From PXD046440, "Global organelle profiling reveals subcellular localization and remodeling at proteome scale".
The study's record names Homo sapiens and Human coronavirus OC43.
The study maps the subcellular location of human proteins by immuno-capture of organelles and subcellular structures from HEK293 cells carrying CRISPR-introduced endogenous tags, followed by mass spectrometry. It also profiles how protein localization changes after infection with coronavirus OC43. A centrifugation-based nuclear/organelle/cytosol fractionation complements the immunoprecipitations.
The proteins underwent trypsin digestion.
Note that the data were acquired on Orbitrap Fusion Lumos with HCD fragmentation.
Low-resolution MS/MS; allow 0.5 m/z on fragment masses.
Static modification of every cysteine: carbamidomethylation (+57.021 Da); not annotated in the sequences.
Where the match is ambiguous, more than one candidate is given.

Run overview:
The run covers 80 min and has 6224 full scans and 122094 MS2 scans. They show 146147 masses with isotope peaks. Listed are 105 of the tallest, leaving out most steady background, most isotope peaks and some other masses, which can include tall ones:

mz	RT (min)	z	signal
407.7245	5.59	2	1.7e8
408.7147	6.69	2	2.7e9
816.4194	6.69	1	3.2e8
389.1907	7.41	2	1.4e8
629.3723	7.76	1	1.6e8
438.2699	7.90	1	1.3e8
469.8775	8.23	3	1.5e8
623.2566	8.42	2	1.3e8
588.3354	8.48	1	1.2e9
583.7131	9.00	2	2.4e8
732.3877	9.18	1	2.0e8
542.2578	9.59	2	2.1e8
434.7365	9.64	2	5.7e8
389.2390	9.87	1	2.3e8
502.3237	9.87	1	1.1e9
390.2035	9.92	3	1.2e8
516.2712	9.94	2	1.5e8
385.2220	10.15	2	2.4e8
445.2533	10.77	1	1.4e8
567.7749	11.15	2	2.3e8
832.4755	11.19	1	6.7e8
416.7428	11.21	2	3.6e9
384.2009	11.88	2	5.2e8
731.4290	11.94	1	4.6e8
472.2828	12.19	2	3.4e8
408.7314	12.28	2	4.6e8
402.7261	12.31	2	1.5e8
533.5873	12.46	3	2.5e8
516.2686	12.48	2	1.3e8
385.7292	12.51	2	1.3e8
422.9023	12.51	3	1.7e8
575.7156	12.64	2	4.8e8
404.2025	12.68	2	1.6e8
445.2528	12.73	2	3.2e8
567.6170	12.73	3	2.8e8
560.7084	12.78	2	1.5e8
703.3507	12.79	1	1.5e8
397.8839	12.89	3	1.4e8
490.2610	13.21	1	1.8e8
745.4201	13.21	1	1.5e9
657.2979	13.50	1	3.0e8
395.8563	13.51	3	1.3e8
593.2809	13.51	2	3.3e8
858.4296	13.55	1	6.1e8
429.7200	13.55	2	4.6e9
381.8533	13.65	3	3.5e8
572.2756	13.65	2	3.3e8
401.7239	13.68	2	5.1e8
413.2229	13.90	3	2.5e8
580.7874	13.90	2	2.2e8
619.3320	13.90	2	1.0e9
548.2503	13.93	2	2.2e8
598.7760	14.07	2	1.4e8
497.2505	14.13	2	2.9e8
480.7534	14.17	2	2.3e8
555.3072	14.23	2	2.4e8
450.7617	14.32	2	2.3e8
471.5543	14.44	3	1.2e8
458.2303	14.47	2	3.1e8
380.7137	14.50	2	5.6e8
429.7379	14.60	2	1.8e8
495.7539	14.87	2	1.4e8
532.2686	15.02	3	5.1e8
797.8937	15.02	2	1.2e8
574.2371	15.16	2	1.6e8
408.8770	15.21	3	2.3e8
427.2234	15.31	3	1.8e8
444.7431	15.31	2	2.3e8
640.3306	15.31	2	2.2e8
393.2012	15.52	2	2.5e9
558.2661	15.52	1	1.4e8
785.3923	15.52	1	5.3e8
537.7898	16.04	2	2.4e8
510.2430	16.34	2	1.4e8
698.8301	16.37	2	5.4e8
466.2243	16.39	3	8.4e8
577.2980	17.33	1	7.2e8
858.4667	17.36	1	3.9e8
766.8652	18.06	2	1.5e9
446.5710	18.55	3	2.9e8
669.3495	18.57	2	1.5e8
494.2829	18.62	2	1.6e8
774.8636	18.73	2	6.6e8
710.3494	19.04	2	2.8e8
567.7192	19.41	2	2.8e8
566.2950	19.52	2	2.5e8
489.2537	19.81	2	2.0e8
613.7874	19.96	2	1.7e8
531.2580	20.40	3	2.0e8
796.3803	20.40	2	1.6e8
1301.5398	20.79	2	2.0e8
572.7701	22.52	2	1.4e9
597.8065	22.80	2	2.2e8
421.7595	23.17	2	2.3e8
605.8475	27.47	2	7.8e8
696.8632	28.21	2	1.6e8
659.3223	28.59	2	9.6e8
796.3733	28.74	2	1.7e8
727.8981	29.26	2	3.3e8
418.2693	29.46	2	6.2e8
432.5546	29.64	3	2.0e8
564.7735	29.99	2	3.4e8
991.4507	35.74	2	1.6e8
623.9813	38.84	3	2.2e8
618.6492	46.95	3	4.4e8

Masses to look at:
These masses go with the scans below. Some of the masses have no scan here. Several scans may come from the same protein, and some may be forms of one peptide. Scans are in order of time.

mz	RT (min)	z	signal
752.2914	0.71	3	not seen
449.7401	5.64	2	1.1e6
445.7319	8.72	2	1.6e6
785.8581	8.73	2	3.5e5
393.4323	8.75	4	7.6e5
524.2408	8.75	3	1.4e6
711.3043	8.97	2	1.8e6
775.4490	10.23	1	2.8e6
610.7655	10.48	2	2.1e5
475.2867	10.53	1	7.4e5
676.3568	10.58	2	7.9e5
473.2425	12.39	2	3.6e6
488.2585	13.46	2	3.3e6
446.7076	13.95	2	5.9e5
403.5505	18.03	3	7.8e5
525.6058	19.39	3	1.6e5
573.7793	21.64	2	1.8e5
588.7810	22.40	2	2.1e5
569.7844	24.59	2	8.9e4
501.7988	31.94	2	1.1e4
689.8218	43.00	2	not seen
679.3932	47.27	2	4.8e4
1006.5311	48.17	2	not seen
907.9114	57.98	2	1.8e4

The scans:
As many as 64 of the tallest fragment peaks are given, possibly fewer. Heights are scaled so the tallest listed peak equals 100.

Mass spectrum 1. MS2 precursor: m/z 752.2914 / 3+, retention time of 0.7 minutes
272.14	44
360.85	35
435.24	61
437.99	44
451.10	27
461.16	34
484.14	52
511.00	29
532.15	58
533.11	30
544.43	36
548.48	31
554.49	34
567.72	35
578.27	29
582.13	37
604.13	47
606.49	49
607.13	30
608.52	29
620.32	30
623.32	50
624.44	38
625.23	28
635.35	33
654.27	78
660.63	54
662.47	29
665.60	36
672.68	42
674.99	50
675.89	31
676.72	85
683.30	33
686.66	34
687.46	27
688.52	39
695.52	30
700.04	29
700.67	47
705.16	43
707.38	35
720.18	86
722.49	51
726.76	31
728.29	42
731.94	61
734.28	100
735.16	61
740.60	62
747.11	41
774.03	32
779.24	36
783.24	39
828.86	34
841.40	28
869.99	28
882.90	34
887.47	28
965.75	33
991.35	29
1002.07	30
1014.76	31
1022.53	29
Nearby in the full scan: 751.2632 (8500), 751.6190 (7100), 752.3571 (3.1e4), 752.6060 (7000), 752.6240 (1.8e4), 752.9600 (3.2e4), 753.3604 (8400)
Putative IDs: no confident match

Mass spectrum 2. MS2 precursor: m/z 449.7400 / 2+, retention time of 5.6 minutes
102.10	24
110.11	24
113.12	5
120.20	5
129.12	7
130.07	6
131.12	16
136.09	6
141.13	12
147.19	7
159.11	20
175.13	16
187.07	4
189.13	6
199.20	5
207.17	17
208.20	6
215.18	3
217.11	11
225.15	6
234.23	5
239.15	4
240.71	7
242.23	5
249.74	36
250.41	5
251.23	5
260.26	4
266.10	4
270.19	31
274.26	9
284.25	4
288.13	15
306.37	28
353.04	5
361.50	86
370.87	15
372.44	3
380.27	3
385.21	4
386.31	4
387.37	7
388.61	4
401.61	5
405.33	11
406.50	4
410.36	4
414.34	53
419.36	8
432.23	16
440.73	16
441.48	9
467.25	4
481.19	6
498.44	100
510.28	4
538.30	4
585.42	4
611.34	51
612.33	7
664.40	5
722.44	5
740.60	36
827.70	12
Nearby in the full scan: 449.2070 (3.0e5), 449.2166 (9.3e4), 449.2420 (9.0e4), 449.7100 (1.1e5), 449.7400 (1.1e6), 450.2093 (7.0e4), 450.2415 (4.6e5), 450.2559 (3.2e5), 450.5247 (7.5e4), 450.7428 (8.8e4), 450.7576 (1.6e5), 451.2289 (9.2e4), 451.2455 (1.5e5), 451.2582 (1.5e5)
Putative IDs:
#1 ASELHSVR - confident, 99%
Protein: Cilia- and flagella-associated protein 410 (CFAP410, O43822)
Interpreted peaks:
175.13  y1
274.26  y2
361.50  y3
498.44  y4
249.74  y4²⁺
611.34  y5
306.37  y5²⁺
740.60  y6
370.87  y6²⁺
827.70  y7
414.34  y7²⁺
159.11  b2
288.13  b3
538.30  b5
722.44  y6-H2O
405.33  y7-H2O²⁺
141.13  b2-H2O
270.19  b3-H2O
131.12  a2
260.26  a3
440.73  prec-H2O²⁺
110.11  H immonium
612.33  y5 isotope

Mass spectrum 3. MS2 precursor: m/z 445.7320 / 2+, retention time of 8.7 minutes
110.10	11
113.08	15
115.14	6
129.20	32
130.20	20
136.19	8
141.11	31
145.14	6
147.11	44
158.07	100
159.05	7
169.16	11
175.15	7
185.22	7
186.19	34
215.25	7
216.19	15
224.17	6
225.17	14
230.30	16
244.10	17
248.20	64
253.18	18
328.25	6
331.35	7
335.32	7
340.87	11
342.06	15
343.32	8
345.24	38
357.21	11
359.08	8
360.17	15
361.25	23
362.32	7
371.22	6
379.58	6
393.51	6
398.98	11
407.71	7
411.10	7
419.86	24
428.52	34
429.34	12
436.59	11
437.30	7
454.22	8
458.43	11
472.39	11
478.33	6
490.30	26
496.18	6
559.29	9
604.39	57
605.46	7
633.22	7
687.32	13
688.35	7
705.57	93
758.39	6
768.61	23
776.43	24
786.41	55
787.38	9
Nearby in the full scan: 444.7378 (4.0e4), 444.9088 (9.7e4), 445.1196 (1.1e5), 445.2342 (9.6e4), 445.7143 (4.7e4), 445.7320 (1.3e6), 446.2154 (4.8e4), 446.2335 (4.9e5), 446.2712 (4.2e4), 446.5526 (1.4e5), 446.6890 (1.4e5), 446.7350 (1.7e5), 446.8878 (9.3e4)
Putative IDs:
#1 NATNELTK - confident, 99%
Protein: Centlein (CNTLN, Q9NXG0)
Interpreted peaks:
147.11  y1
248.20  y2
361.25  y3
490.30  y4
604.39  y5
705.57  y6
776.43  y7
186.19  b2
129.20  y1-H2O
343.32  y3-H2O
758.39  y7-H2O
169.16  b2-NH3
158.07  a2
362.32  y3 isotope
605.46  y5 isotope

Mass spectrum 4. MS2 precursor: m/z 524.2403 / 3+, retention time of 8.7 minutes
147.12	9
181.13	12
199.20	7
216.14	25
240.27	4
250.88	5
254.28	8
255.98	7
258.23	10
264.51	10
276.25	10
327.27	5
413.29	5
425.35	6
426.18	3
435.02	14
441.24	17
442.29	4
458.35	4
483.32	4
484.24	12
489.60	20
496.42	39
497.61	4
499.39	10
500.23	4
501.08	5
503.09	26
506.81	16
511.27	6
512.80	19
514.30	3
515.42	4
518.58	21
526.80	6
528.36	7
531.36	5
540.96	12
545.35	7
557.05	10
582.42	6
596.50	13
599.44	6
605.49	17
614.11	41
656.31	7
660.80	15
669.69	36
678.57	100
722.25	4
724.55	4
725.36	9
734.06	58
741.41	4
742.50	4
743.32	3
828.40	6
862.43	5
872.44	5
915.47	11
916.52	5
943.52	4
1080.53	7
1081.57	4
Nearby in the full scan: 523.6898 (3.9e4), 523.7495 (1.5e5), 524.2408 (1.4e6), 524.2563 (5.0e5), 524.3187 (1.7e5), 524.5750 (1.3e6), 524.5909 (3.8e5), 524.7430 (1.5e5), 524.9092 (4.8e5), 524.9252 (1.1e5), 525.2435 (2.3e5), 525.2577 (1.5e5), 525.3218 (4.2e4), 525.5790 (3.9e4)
Putative IDs:
#1 SQENDELRDAHEK - confident, 99%
Protein: Centlein (CNTLN, Q9NXG0)
Interpreted peaks:
147.12  y1
276.25  y2
413.29  y3
484.24  y4
599.44  y5
435.02  y7²⁺
499.39  y8²⁺
557.05  y9²⁺
614.11  y10²⁺
678.57  y11²⁺
216.14  b2
258.23  y2-H2O
199.20  b2-NH3
441.24  b4-H2O
518.58  prec-H2O³⁺

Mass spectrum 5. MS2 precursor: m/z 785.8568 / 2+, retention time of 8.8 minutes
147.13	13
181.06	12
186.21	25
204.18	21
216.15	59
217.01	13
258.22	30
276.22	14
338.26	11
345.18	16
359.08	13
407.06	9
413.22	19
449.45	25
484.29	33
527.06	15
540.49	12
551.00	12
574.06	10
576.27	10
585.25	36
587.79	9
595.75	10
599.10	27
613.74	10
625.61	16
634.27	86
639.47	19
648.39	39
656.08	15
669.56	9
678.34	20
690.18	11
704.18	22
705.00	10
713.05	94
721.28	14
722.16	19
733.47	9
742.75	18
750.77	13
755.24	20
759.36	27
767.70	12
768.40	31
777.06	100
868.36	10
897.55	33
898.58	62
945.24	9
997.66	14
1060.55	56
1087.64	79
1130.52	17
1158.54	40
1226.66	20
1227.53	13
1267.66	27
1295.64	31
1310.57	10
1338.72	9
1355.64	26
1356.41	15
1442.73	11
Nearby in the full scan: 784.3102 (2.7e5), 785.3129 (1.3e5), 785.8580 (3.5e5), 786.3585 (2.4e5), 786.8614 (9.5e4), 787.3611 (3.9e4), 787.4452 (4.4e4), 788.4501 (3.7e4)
Same neutral mass as scan 4, in a different charge state and at about the same time. Shared peaks include that scan's b2, y1, y2, y3, y4, y10²⁺ and y11²⁺.
Putative IDs:
#1 SQENDELRDAHEK - confident, 99%
Protein: Centlein (CNTLN, Q9NXG0)
Interpreted peaks:
147.13  y1
276.22  y2
413.22  y3
484.29  y4
868.36  y7
997.66  y8
1226.66  y10
613.74  y10²⁺
1355.64  y11
678.34  y11²⁺
216.15  b2
345.18  b3
1087.64  b9
1158.54  b10
1295.64  b11
648.39  b11²⁺
713.05  b12²⁺
258.22  y2-H2O
733.47  y12-H2O²⁺
1130.52  a10
777.06  prec-H2O²⁺
1227.53  y10 isotope

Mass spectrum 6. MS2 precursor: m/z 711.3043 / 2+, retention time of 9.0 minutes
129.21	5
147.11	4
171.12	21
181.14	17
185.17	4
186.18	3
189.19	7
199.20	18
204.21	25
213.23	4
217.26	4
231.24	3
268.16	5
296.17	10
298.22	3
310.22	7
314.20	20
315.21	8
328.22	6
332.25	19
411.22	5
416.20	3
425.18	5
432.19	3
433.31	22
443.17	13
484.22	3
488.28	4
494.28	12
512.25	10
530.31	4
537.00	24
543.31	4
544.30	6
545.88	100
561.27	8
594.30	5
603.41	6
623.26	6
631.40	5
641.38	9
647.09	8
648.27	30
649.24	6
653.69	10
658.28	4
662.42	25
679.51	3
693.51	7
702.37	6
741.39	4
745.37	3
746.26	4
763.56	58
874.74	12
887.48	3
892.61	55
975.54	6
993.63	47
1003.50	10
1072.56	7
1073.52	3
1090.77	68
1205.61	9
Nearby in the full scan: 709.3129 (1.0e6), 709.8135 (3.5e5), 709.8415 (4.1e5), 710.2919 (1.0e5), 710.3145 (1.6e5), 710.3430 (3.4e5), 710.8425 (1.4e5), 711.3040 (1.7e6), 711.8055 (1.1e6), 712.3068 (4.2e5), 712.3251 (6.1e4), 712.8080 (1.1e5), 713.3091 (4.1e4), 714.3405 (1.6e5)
Putative IDs:
#1 ESDPTEDSQTQGK - confident, 99%
Protein: Centlein (CNTLN, Q9NXG0)
Interpreted peaks:
147.11  y1
204.21  y2
433.31  y4
561.27  y5
648.27  y6
763.56  y7
892.61  y8
993.63  y9
1090.77  y10
545.88  y10²⁺
1205.61  y11
603.41  y11²⁺
647.09  y12²⁺
217.26  b2
530.31  b5
129.21  y1-H2O
745.37  y7-H2O
975.54  y9-H2O
537.00  y10-H2O²⁺
199.20  b2-H2O
314.20  b3-H2O
411.22  b4-H2O
512.25  b5-H2O
641.38  b6-H2O
189.19  a2
332.25  b3 or y3
649.24  y6 isotope

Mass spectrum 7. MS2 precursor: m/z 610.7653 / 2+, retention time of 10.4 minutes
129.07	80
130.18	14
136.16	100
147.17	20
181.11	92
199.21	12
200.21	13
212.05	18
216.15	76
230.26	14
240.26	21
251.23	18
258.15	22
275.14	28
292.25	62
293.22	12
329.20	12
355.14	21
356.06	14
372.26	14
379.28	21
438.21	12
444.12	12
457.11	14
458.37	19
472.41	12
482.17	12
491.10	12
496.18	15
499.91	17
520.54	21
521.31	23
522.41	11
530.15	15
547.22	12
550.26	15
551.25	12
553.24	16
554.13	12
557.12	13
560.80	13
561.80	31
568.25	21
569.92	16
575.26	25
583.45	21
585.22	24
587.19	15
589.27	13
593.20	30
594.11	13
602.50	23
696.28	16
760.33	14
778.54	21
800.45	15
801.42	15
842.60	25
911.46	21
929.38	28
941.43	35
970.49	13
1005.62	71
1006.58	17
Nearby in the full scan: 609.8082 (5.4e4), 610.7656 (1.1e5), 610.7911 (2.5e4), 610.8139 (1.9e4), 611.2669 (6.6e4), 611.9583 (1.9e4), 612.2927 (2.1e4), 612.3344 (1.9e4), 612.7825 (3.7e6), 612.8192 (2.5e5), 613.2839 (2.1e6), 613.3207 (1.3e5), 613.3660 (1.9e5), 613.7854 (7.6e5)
Putative IDs:
#1 SQYEQM(ox)YQK - confident, 99%
Protein: Centlein (CNTLN, Q9NXG0)
Interpreted peaks:
147.17  y1
275.14  y2
438.21  y3
585.22  y4
842.60  y6
1005.62  y7
216.15  b2
379.28  b3
129.07  y1-H2O
199.21  b2-NH3
929.38  b7-NH3
136.16  Y immonium
1006.58  y7 isotope

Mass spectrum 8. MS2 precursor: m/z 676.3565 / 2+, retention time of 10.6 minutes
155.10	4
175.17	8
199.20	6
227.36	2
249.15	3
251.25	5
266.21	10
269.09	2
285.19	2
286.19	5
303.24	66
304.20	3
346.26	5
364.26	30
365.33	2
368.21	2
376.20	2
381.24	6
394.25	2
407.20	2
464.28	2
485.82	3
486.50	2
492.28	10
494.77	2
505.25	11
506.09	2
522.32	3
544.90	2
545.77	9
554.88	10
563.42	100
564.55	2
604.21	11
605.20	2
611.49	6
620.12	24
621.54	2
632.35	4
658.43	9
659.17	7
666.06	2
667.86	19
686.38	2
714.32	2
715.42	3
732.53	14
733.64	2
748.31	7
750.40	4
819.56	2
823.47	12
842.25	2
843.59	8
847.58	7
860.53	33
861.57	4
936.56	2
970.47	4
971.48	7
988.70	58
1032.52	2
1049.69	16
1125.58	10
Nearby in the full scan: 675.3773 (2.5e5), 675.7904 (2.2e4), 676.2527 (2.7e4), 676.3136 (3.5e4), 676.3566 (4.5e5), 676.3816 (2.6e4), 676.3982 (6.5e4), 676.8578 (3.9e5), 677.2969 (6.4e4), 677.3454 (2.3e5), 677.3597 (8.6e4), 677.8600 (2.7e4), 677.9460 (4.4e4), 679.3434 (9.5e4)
Putative IDs:
#1 LLHQQQVSDQR - confident, 99%
Protein: Centlein (CNTLN, Q9NXG0)
Interpreted peaks:
175.17  y1
303.24  y2
505.25  y4
604.21  y5
732.53  y6
860.53  y7
988.70  y8
494.77  y8²⁺
1125.58  y9
563.42  y9²⁺
364.26  b3
492.28  b4
748.31  b6
847.58  b7
1049.69  b9
285.19  y2-H2O
286.19  y2-NH3
715.42  y6-NH3
970.47  y8-H2O
971.48  y8-NH3
346.26  b3-H2O
1032.52  b9-NH3
199.20  a2
464.28  a4
620.12  y10²⁺ or b5
365.33  b3 isotope
506.09  y4 isotope
605.20  y5 isotope
733.64  y6 isotope
861.57  y7 isotope

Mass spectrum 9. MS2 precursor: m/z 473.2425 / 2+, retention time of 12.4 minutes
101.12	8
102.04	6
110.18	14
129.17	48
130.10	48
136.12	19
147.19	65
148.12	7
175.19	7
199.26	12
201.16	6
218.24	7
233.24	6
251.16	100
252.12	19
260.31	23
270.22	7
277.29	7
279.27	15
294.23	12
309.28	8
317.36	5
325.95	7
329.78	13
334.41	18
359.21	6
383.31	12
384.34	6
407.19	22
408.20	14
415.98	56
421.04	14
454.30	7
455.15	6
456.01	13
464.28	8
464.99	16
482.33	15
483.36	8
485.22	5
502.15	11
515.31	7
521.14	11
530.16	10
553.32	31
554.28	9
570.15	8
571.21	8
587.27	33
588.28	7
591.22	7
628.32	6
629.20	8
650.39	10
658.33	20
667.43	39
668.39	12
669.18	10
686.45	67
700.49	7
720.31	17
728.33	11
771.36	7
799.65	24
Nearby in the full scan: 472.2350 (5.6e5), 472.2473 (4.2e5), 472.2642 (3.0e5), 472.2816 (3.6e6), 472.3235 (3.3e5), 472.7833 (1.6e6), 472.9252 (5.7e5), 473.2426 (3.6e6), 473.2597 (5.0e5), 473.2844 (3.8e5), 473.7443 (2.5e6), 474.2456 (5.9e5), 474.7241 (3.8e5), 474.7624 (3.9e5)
Putative IDs:
#1 DYNHGVLK - confident, 99%
Protein: Protein ARV1 (ARV1, Q9H2C2)
Interpreted peaks:
147.19  y1
260.31  y2
359.21  y3
553.32  y5
277.29  y5²⁺
667.43  y6
334.41  y6²⁺
415.98  y7²⁺
279.27  b2
530.16  b4
587.27  b5
686.45  b6
129.17  y1-H2O
650.39  y6-NH3
570.15  b5-NH3
251.16  a2
464.28  prec-H2O²⁺
110.18  H immonium
136.12  Y immonium
554.28  y5 isotope
588.28  b5 isotope

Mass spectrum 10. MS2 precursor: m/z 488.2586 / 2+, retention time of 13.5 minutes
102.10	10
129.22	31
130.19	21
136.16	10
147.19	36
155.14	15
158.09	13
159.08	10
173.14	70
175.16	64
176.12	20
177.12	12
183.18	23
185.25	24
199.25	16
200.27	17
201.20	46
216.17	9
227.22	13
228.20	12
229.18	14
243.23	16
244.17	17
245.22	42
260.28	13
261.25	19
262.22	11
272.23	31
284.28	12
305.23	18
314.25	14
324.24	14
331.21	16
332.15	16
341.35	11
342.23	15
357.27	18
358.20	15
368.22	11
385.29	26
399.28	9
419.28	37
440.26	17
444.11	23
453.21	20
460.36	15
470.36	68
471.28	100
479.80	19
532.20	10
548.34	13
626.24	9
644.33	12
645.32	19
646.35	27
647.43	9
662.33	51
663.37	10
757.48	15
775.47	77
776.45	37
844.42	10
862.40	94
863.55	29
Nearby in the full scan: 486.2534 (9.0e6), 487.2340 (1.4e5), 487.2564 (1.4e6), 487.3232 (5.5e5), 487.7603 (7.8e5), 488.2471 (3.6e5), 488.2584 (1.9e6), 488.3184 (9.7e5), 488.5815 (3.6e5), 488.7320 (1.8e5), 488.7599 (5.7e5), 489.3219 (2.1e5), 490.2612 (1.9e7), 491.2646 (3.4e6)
Putative IDs:
#1 LSENISANK - confident, 99%
Protein: Centlein (CNTLN, Q9NXG0)
Interpreted peaks:
147.19  y1
261.25  y2
419.28  y4
646.35  y6
775.47  y7
862.40  y8
201.20  b2
644.33  b6
129.22  y1-H2O
243.23  y2-H2O
244.17  y2-NH3
314.25  y3-H2O
757.48  y7-H2O
844.42  y8-H2O
183.18  b2-H2O
173.14  a2
647.43  y6 isotope
776.45  y7 isotope
863.55  y8 isotope

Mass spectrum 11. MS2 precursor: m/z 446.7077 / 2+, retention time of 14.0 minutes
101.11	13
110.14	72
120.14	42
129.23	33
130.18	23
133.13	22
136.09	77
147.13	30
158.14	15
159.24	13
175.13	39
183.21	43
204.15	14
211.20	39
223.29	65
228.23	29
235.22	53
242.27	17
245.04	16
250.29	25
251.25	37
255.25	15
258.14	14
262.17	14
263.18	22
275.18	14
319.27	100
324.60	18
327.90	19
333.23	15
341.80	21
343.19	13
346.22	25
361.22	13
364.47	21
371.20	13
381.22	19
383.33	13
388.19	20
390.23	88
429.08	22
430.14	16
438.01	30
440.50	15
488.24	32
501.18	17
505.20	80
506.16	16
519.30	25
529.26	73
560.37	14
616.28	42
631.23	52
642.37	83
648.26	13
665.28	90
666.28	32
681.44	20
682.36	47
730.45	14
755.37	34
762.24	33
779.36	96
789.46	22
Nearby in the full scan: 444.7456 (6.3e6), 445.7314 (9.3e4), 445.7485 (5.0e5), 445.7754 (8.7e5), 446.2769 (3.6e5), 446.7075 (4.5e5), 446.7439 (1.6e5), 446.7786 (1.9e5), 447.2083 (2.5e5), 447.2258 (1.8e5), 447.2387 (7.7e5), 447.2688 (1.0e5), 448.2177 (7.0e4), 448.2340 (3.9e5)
Putative IDs:
#1 LNCWGSR - confident, 99%
Protein: Cilia- and flagella-associated protein 410 (CFAP410, O43822)
Interpreted peaks:
175.13  y1
262.17  y2
319.27  y3
505.20  y4
665.28  y5
333.23  y5²⁺
779.36  y6
390.23  y6²⁺
228.23  b2
388.19  b3
631.23  b5
158.14  y1-NH3
648.26  y5-NH3
371.20  b3-NH3
506.16  y4 isotope
666.28  y5 isotope

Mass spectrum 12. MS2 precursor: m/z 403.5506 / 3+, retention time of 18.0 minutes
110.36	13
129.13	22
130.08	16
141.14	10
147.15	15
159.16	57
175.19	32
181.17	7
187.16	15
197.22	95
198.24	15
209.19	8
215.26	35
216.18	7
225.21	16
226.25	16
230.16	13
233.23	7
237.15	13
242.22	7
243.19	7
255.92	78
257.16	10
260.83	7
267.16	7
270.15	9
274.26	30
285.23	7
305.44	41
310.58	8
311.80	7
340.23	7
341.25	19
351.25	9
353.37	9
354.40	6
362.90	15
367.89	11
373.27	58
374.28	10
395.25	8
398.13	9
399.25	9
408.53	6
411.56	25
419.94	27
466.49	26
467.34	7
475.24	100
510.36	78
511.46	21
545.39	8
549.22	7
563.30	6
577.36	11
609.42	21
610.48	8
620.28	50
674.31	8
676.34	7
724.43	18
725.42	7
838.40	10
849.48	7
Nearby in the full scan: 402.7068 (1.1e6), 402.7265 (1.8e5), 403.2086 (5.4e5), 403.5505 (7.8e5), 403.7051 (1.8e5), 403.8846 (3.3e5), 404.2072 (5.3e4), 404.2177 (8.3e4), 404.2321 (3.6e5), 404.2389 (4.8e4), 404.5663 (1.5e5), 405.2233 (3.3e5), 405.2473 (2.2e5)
Putative IDs:
#1 ELQNDVHVVR - confident, 99%
Protein: Centlein (CNTLN, Q9NXG0)
Interpreted peaks:
175.19  y1
274.26  y2
373.27  y3
187.16  y3²⁺
510.36  y4
255.92  y4²⁺
609.42  y5
305.44  y5²⁺
724.43  y6
362.90  y6²⁺
838.40  y7
419.94  y7²⁺
225.21  b2-H2O
341.25  b6-H2O²⁺
215.26  a2
374.28  y3 isotope
511.46  y4 isotope
610.48  y5 isotope
725.42  y6 isotope

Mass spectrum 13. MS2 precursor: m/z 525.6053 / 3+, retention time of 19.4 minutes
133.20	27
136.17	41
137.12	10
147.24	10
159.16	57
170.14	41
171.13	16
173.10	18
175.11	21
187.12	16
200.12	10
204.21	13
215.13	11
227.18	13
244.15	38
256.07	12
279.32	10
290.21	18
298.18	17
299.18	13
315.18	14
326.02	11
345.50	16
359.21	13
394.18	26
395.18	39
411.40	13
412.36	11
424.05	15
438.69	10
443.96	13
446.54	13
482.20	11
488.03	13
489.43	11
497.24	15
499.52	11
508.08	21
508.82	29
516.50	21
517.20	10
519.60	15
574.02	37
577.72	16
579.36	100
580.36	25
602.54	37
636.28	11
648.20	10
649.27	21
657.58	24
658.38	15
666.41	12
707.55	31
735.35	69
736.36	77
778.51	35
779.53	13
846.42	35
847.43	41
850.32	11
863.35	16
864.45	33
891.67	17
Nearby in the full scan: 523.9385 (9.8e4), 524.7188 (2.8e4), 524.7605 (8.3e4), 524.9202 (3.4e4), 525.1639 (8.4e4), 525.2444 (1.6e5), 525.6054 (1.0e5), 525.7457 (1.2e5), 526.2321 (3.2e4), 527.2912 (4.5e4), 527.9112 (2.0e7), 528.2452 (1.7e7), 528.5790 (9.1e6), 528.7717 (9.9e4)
Putative IDs:
#1 DQQGPGTLAQPAHVR - confident, 99%
Protein: Migration and invasion-inhibitory protein (MIIP, Q5JXC2)
Interpreted peaks:
175.11  y1
411.40  y3
482.20  y4
579.36  y5
707.55  y6
778.51  y7
891.67  y8
446.54  y8²⁺
574.02  y11²⁺
602.54  y12²⁺
666.41  y13²⁺
244.15  b2
580.36  y5 isotope
779.53  y7 isotope

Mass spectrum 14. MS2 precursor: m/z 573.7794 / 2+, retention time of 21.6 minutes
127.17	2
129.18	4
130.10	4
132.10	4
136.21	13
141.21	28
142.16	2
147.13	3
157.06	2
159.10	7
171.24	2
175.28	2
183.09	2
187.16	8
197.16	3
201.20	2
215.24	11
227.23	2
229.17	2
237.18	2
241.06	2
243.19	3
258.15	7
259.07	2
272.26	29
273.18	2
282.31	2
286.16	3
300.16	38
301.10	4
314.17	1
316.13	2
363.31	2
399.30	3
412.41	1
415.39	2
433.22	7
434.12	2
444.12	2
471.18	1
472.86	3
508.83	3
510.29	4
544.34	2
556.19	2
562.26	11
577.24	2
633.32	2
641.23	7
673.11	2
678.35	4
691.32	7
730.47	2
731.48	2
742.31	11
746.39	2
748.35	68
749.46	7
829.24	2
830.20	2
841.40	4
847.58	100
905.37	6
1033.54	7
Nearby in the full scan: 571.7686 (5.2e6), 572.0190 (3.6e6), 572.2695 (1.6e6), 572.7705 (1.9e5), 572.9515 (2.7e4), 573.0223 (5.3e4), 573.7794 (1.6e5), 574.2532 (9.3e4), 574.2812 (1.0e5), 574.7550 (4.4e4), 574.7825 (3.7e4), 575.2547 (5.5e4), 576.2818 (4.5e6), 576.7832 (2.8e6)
Putative IDs:
#1 IWVGEEGSGGR - confident, 99%
Protein: Centlein (CNTLN, Q9NXG0)
Interpreted peaks:
175.28  y1
433.22  y5
562.26  y6
691.32  y7
748.35  y8
847.58  y9
1033.54  y10
300.16  b2
399.30  b3
215.24  y2-NH3
136.21  y3-H2O²⁺
272.26  a2
159.10  W immonium
434.12  y5 isotope
749.46  y8 isotope

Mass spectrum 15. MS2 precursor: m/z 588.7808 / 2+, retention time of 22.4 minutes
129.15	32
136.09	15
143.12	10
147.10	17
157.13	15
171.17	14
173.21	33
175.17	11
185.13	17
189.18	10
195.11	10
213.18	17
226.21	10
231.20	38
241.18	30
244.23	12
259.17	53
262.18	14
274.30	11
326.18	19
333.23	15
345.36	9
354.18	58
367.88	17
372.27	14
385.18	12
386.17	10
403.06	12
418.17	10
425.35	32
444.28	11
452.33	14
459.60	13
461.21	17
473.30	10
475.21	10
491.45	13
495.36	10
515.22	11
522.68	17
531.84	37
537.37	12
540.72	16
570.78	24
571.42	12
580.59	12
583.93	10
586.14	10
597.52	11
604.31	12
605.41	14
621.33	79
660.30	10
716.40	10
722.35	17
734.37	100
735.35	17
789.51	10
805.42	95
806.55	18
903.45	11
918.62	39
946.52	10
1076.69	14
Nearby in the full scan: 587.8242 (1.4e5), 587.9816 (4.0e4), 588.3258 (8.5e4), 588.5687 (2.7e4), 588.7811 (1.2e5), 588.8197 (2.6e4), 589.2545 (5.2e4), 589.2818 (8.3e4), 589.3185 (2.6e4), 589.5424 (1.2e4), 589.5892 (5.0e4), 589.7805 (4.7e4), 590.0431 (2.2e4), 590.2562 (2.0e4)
Putative IDs:
#1 EELALCQADK - confident, 99%
Protein: Centlein (CNTLN, Q9NXG0)
Interpreted peaks:
147.10  y1
262.18  y2
333.23  y3
461.21  y4
621.33  y5
734.37  y6
367.88  y6²⁺
805.42  y7
918.62  y8
259.17  b2
372.27  b3
716.40  b6
129.15  y1-H2O
444.28  y4-NH3
604.31  y5-NH3
241.18  b2-H2O
354.18  b3-H2O
231.20  a2
735.35  y6 isotope
806.55  y7 isotope

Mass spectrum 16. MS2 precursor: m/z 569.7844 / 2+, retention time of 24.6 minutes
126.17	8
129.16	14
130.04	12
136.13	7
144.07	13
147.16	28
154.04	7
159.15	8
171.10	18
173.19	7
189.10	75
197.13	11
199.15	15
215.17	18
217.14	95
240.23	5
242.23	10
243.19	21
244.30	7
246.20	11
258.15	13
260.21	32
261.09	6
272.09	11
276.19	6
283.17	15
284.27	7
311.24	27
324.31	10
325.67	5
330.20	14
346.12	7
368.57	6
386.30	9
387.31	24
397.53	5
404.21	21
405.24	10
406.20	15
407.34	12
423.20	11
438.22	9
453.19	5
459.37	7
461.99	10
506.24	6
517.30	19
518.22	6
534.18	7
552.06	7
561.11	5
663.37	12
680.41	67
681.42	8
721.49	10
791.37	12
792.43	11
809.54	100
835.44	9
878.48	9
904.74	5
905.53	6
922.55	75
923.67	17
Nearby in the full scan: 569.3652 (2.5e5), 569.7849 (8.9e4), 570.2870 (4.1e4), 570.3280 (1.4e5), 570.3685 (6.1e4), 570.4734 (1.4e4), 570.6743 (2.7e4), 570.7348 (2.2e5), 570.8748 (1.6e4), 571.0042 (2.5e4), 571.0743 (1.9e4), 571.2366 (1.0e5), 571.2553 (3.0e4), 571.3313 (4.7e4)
Putative IDs:
#1 SEIEYLQEK - confident, 99%
Protein: Centlein (CNTLN, Q9NXG0)
Interpreted peaks:
147.16  y1
276.19  y2
404.21  y3
517.30  y4
680.41  y5
809.54  y6
922.55  y7
461.99  y7²⁺
217.14  b2
330.20  b3
459.37  b4
129.16  y1-H2O
258.15  y2-H2O
663.37  y5-NH3
905.53  y7-NH3
199.15  b2-H2O
189.10  a2
835.44  a7
136.13  Y immonium
518.22  y4 isotope
681.42  y5 isotope
923.67  y7 isotope

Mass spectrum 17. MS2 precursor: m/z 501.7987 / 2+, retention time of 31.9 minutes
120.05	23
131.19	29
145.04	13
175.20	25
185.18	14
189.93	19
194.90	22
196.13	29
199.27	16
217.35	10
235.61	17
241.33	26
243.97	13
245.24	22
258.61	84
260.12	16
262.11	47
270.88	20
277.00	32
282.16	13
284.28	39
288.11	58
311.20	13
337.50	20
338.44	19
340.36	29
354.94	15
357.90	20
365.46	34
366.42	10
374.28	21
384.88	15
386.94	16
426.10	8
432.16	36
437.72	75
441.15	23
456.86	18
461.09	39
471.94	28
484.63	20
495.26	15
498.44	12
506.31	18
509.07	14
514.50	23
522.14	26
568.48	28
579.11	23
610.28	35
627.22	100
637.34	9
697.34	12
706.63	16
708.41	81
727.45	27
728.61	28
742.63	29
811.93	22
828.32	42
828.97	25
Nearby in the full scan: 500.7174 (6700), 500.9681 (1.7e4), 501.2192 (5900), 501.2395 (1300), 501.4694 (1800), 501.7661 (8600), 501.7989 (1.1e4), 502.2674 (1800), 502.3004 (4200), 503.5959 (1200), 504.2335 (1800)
Putative IDs:
#1 SSSNIILLR - confident, 98%
Protein: Centlein (CNTLN, Q9NXG0)
Interpreted peaks:
288.11  y2
514.50  y4
627.22  y5
262.11  b3
243.97  b3-H2O
697.34  b7-H2O
175.20  y1 or b2
828.32  y7 or b8

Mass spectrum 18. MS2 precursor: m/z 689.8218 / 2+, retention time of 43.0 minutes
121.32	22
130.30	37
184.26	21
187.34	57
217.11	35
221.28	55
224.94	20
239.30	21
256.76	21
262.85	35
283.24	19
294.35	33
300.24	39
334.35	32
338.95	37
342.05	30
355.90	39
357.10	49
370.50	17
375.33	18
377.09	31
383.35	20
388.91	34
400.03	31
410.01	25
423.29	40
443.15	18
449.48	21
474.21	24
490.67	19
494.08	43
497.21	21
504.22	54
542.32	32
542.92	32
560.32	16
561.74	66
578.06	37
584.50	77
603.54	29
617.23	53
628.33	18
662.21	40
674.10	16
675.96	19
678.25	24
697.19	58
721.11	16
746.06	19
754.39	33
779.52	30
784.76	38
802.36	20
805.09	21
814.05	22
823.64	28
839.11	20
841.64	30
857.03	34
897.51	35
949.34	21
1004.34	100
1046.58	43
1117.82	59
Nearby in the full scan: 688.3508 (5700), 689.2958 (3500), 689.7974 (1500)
Putative IDs:
#1 M(ox)NLEEELDELK - probable, 95%
Protein: Centlein (CNTLN, Q9NXG0)
Interpreted peaks:
617.23  y5
1004.34  y8
375.33  b3
357.10  b3-H2O
504.22  y4 or b4

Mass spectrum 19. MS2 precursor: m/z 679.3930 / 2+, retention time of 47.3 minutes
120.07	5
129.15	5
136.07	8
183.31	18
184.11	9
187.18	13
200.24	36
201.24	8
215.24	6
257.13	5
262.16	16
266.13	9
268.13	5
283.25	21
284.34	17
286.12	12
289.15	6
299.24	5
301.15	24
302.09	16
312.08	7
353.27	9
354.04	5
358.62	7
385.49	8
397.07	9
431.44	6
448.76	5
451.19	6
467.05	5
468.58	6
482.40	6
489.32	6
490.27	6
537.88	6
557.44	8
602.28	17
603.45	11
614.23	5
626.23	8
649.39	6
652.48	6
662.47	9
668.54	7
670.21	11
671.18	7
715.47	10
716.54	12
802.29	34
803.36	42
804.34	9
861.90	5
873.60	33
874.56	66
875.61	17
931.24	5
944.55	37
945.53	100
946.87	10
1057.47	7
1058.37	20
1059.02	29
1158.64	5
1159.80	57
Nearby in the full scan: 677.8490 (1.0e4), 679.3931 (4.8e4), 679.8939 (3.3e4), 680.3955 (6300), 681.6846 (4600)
Putative IDs:
#1 AQTLAASILNISR - confident, 99%
Protein: Centlein (CNTLN, Q9NXG0)
Interpreted peaks:
262.16  y2
489.32  y4
602.28  y5
715.47  y6
802.29  y7
873.60  y8
944.55  y9
1158.64  y11
200.24  b2
301.15  b3
283.25  b3-H2O
397.07  b4-NH3
626.23  b7-NH3
670.21  prec-H2O²⁺

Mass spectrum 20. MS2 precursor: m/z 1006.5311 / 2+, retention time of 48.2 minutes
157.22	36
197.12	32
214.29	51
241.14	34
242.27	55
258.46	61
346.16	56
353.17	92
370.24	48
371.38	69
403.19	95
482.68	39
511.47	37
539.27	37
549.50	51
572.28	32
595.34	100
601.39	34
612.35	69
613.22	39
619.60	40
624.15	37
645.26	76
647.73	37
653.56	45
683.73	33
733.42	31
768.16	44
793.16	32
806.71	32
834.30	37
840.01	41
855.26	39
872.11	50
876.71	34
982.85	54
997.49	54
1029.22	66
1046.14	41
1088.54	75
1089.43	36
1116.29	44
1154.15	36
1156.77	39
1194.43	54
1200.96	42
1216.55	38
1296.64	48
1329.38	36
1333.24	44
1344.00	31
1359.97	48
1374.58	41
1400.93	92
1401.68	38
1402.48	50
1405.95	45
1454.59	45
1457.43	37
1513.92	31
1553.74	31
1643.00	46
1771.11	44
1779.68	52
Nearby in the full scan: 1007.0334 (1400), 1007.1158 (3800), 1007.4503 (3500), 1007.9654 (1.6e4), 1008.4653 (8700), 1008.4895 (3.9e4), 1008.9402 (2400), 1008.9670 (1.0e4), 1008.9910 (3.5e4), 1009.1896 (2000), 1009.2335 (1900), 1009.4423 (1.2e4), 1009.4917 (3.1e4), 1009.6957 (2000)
Putative IDs:
#1 QLQELALQSEQVLEGAQK - confident, 98%
Protein: Centlein (CNTLN, Q9NXG0)
Interpreted peaks:
346.16  y3
403.19  y4
645.26  y6
1088.54  y10
1216.55  y11
1400.93  y13
1513.92  y14
1643.00  y15
1771.11  y16
242.27  b2
370.24  b3
612.35  b5
353.17  b3-NH3
595.34  b5-NH3
214.29  a2
997.49  prec-H2O²⁺
1089.43  y10 isotope

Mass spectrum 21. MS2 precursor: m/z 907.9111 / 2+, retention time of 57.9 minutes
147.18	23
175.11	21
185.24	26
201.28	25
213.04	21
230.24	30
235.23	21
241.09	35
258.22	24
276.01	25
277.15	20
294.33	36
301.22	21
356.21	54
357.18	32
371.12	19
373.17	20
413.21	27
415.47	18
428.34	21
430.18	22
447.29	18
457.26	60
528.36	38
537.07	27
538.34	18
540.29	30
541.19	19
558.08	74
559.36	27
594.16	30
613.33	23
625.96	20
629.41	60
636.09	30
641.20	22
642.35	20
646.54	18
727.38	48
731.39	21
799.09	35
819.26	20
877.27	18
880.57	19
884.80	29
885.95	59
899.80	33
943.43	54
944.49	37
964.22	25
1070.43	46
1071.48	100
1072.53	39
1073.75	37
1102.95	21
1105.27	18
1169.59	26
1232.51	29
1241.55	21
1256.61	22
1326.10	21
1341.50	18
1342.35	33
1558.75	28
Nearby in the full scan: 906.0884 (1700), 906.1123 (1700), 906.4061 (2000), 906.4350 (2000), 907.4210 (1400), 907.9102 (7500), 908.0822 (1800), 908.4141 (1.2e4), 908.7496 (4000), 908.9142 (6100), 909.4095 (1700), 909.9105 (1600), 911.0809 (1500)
Putative IDs:
#1 QEDSDAVWNELAYFK - confident, 99%
Protein: Centlein (CNTLN, Q9NXG0)
Interpreted peaks:
147.18  y1
294.33  y2
457.26  y3
528.36  y4
641.20  y5
1070.43  y8
1169.59  y9
258.22  b2
373.17  b3
646.54  b6
241.09  b2-NH3
356.21  b3-NH3
629.41  b6-NH3
727.38  b7-H2O
1341.50  b12-NH3
230.24  a2
899.80  prec-NH3²⁺

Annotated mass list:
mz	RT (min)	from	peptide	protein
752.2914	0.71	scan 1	unknown	-
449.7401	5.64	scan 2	ASELHSVR	CFAP410
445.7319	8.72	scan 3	NATNELTK	CNTLN
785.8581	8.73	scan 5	SQENDELRDAHEK	CNTLN
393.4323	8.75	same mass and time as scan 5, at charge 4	SQENDELRDAHEK	CNTLN
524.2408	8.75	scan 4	SQENDELRDAHEK	CNTLN
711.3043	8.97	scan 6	ESDPTEDSQTQGK	CNTLN
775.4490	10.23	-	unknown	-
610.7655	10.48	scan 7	SQYEQM(ox)YQK	CNTLN
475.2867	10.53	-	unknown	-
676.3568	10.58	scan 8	LLHQQQVSDQR	CNTLN
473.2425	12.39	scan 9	DYNHGVLK	ARV1
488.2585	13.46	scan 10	LSENISANK	CNTLN
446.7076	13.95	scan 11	LNCWGSR	CFAP410
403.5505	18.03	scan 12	ELQNDVHVVR	CNTLN
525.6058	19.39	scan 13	DQQGPGTLAQPAHVR	MIIP
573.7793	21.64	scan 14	IWVGEEGSGGR	CNTLN
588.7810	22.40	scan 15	EELALCQADK	CNTLN
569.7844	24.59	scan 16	SEIEYLQEK	CNTLN
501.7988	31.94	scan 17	SSSNIILLR	CNTLN
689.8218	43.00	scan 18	M(ox)NLEEELDELK	CNTLN
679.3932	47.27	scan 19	AQTLAASILNISR	CNTLN
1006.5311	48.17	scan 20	QLQELALQSEQVLEGAQK	CNTLN
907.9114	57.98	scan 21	QEDSDAVWNELAYFK	CNTLN

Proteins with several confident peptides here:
- Scans 2 and 11: 2 peptides of Cilia- and flagella-associated protein 410 (CFAP410, O43822). These scans cover residues 14-21 and 23-29 of its 256 residues.
- Scans 3, 4, 5, 6, 7, 8, 10, 12, 14, 15, 16, 17, 18, 19, 20 and 21: 15 peptides of Centlein (CNTLN, Q9NXG0). These scans cover residues 56-66, 114-123, 466-474, 482-490, 549-561, 605-619, 630-640, 905-917, 977-985, 1019-1029, 1103-1110, 1207-1215, 1251-1268, 1290-1299 and 1322-1334 of its 1405 residues.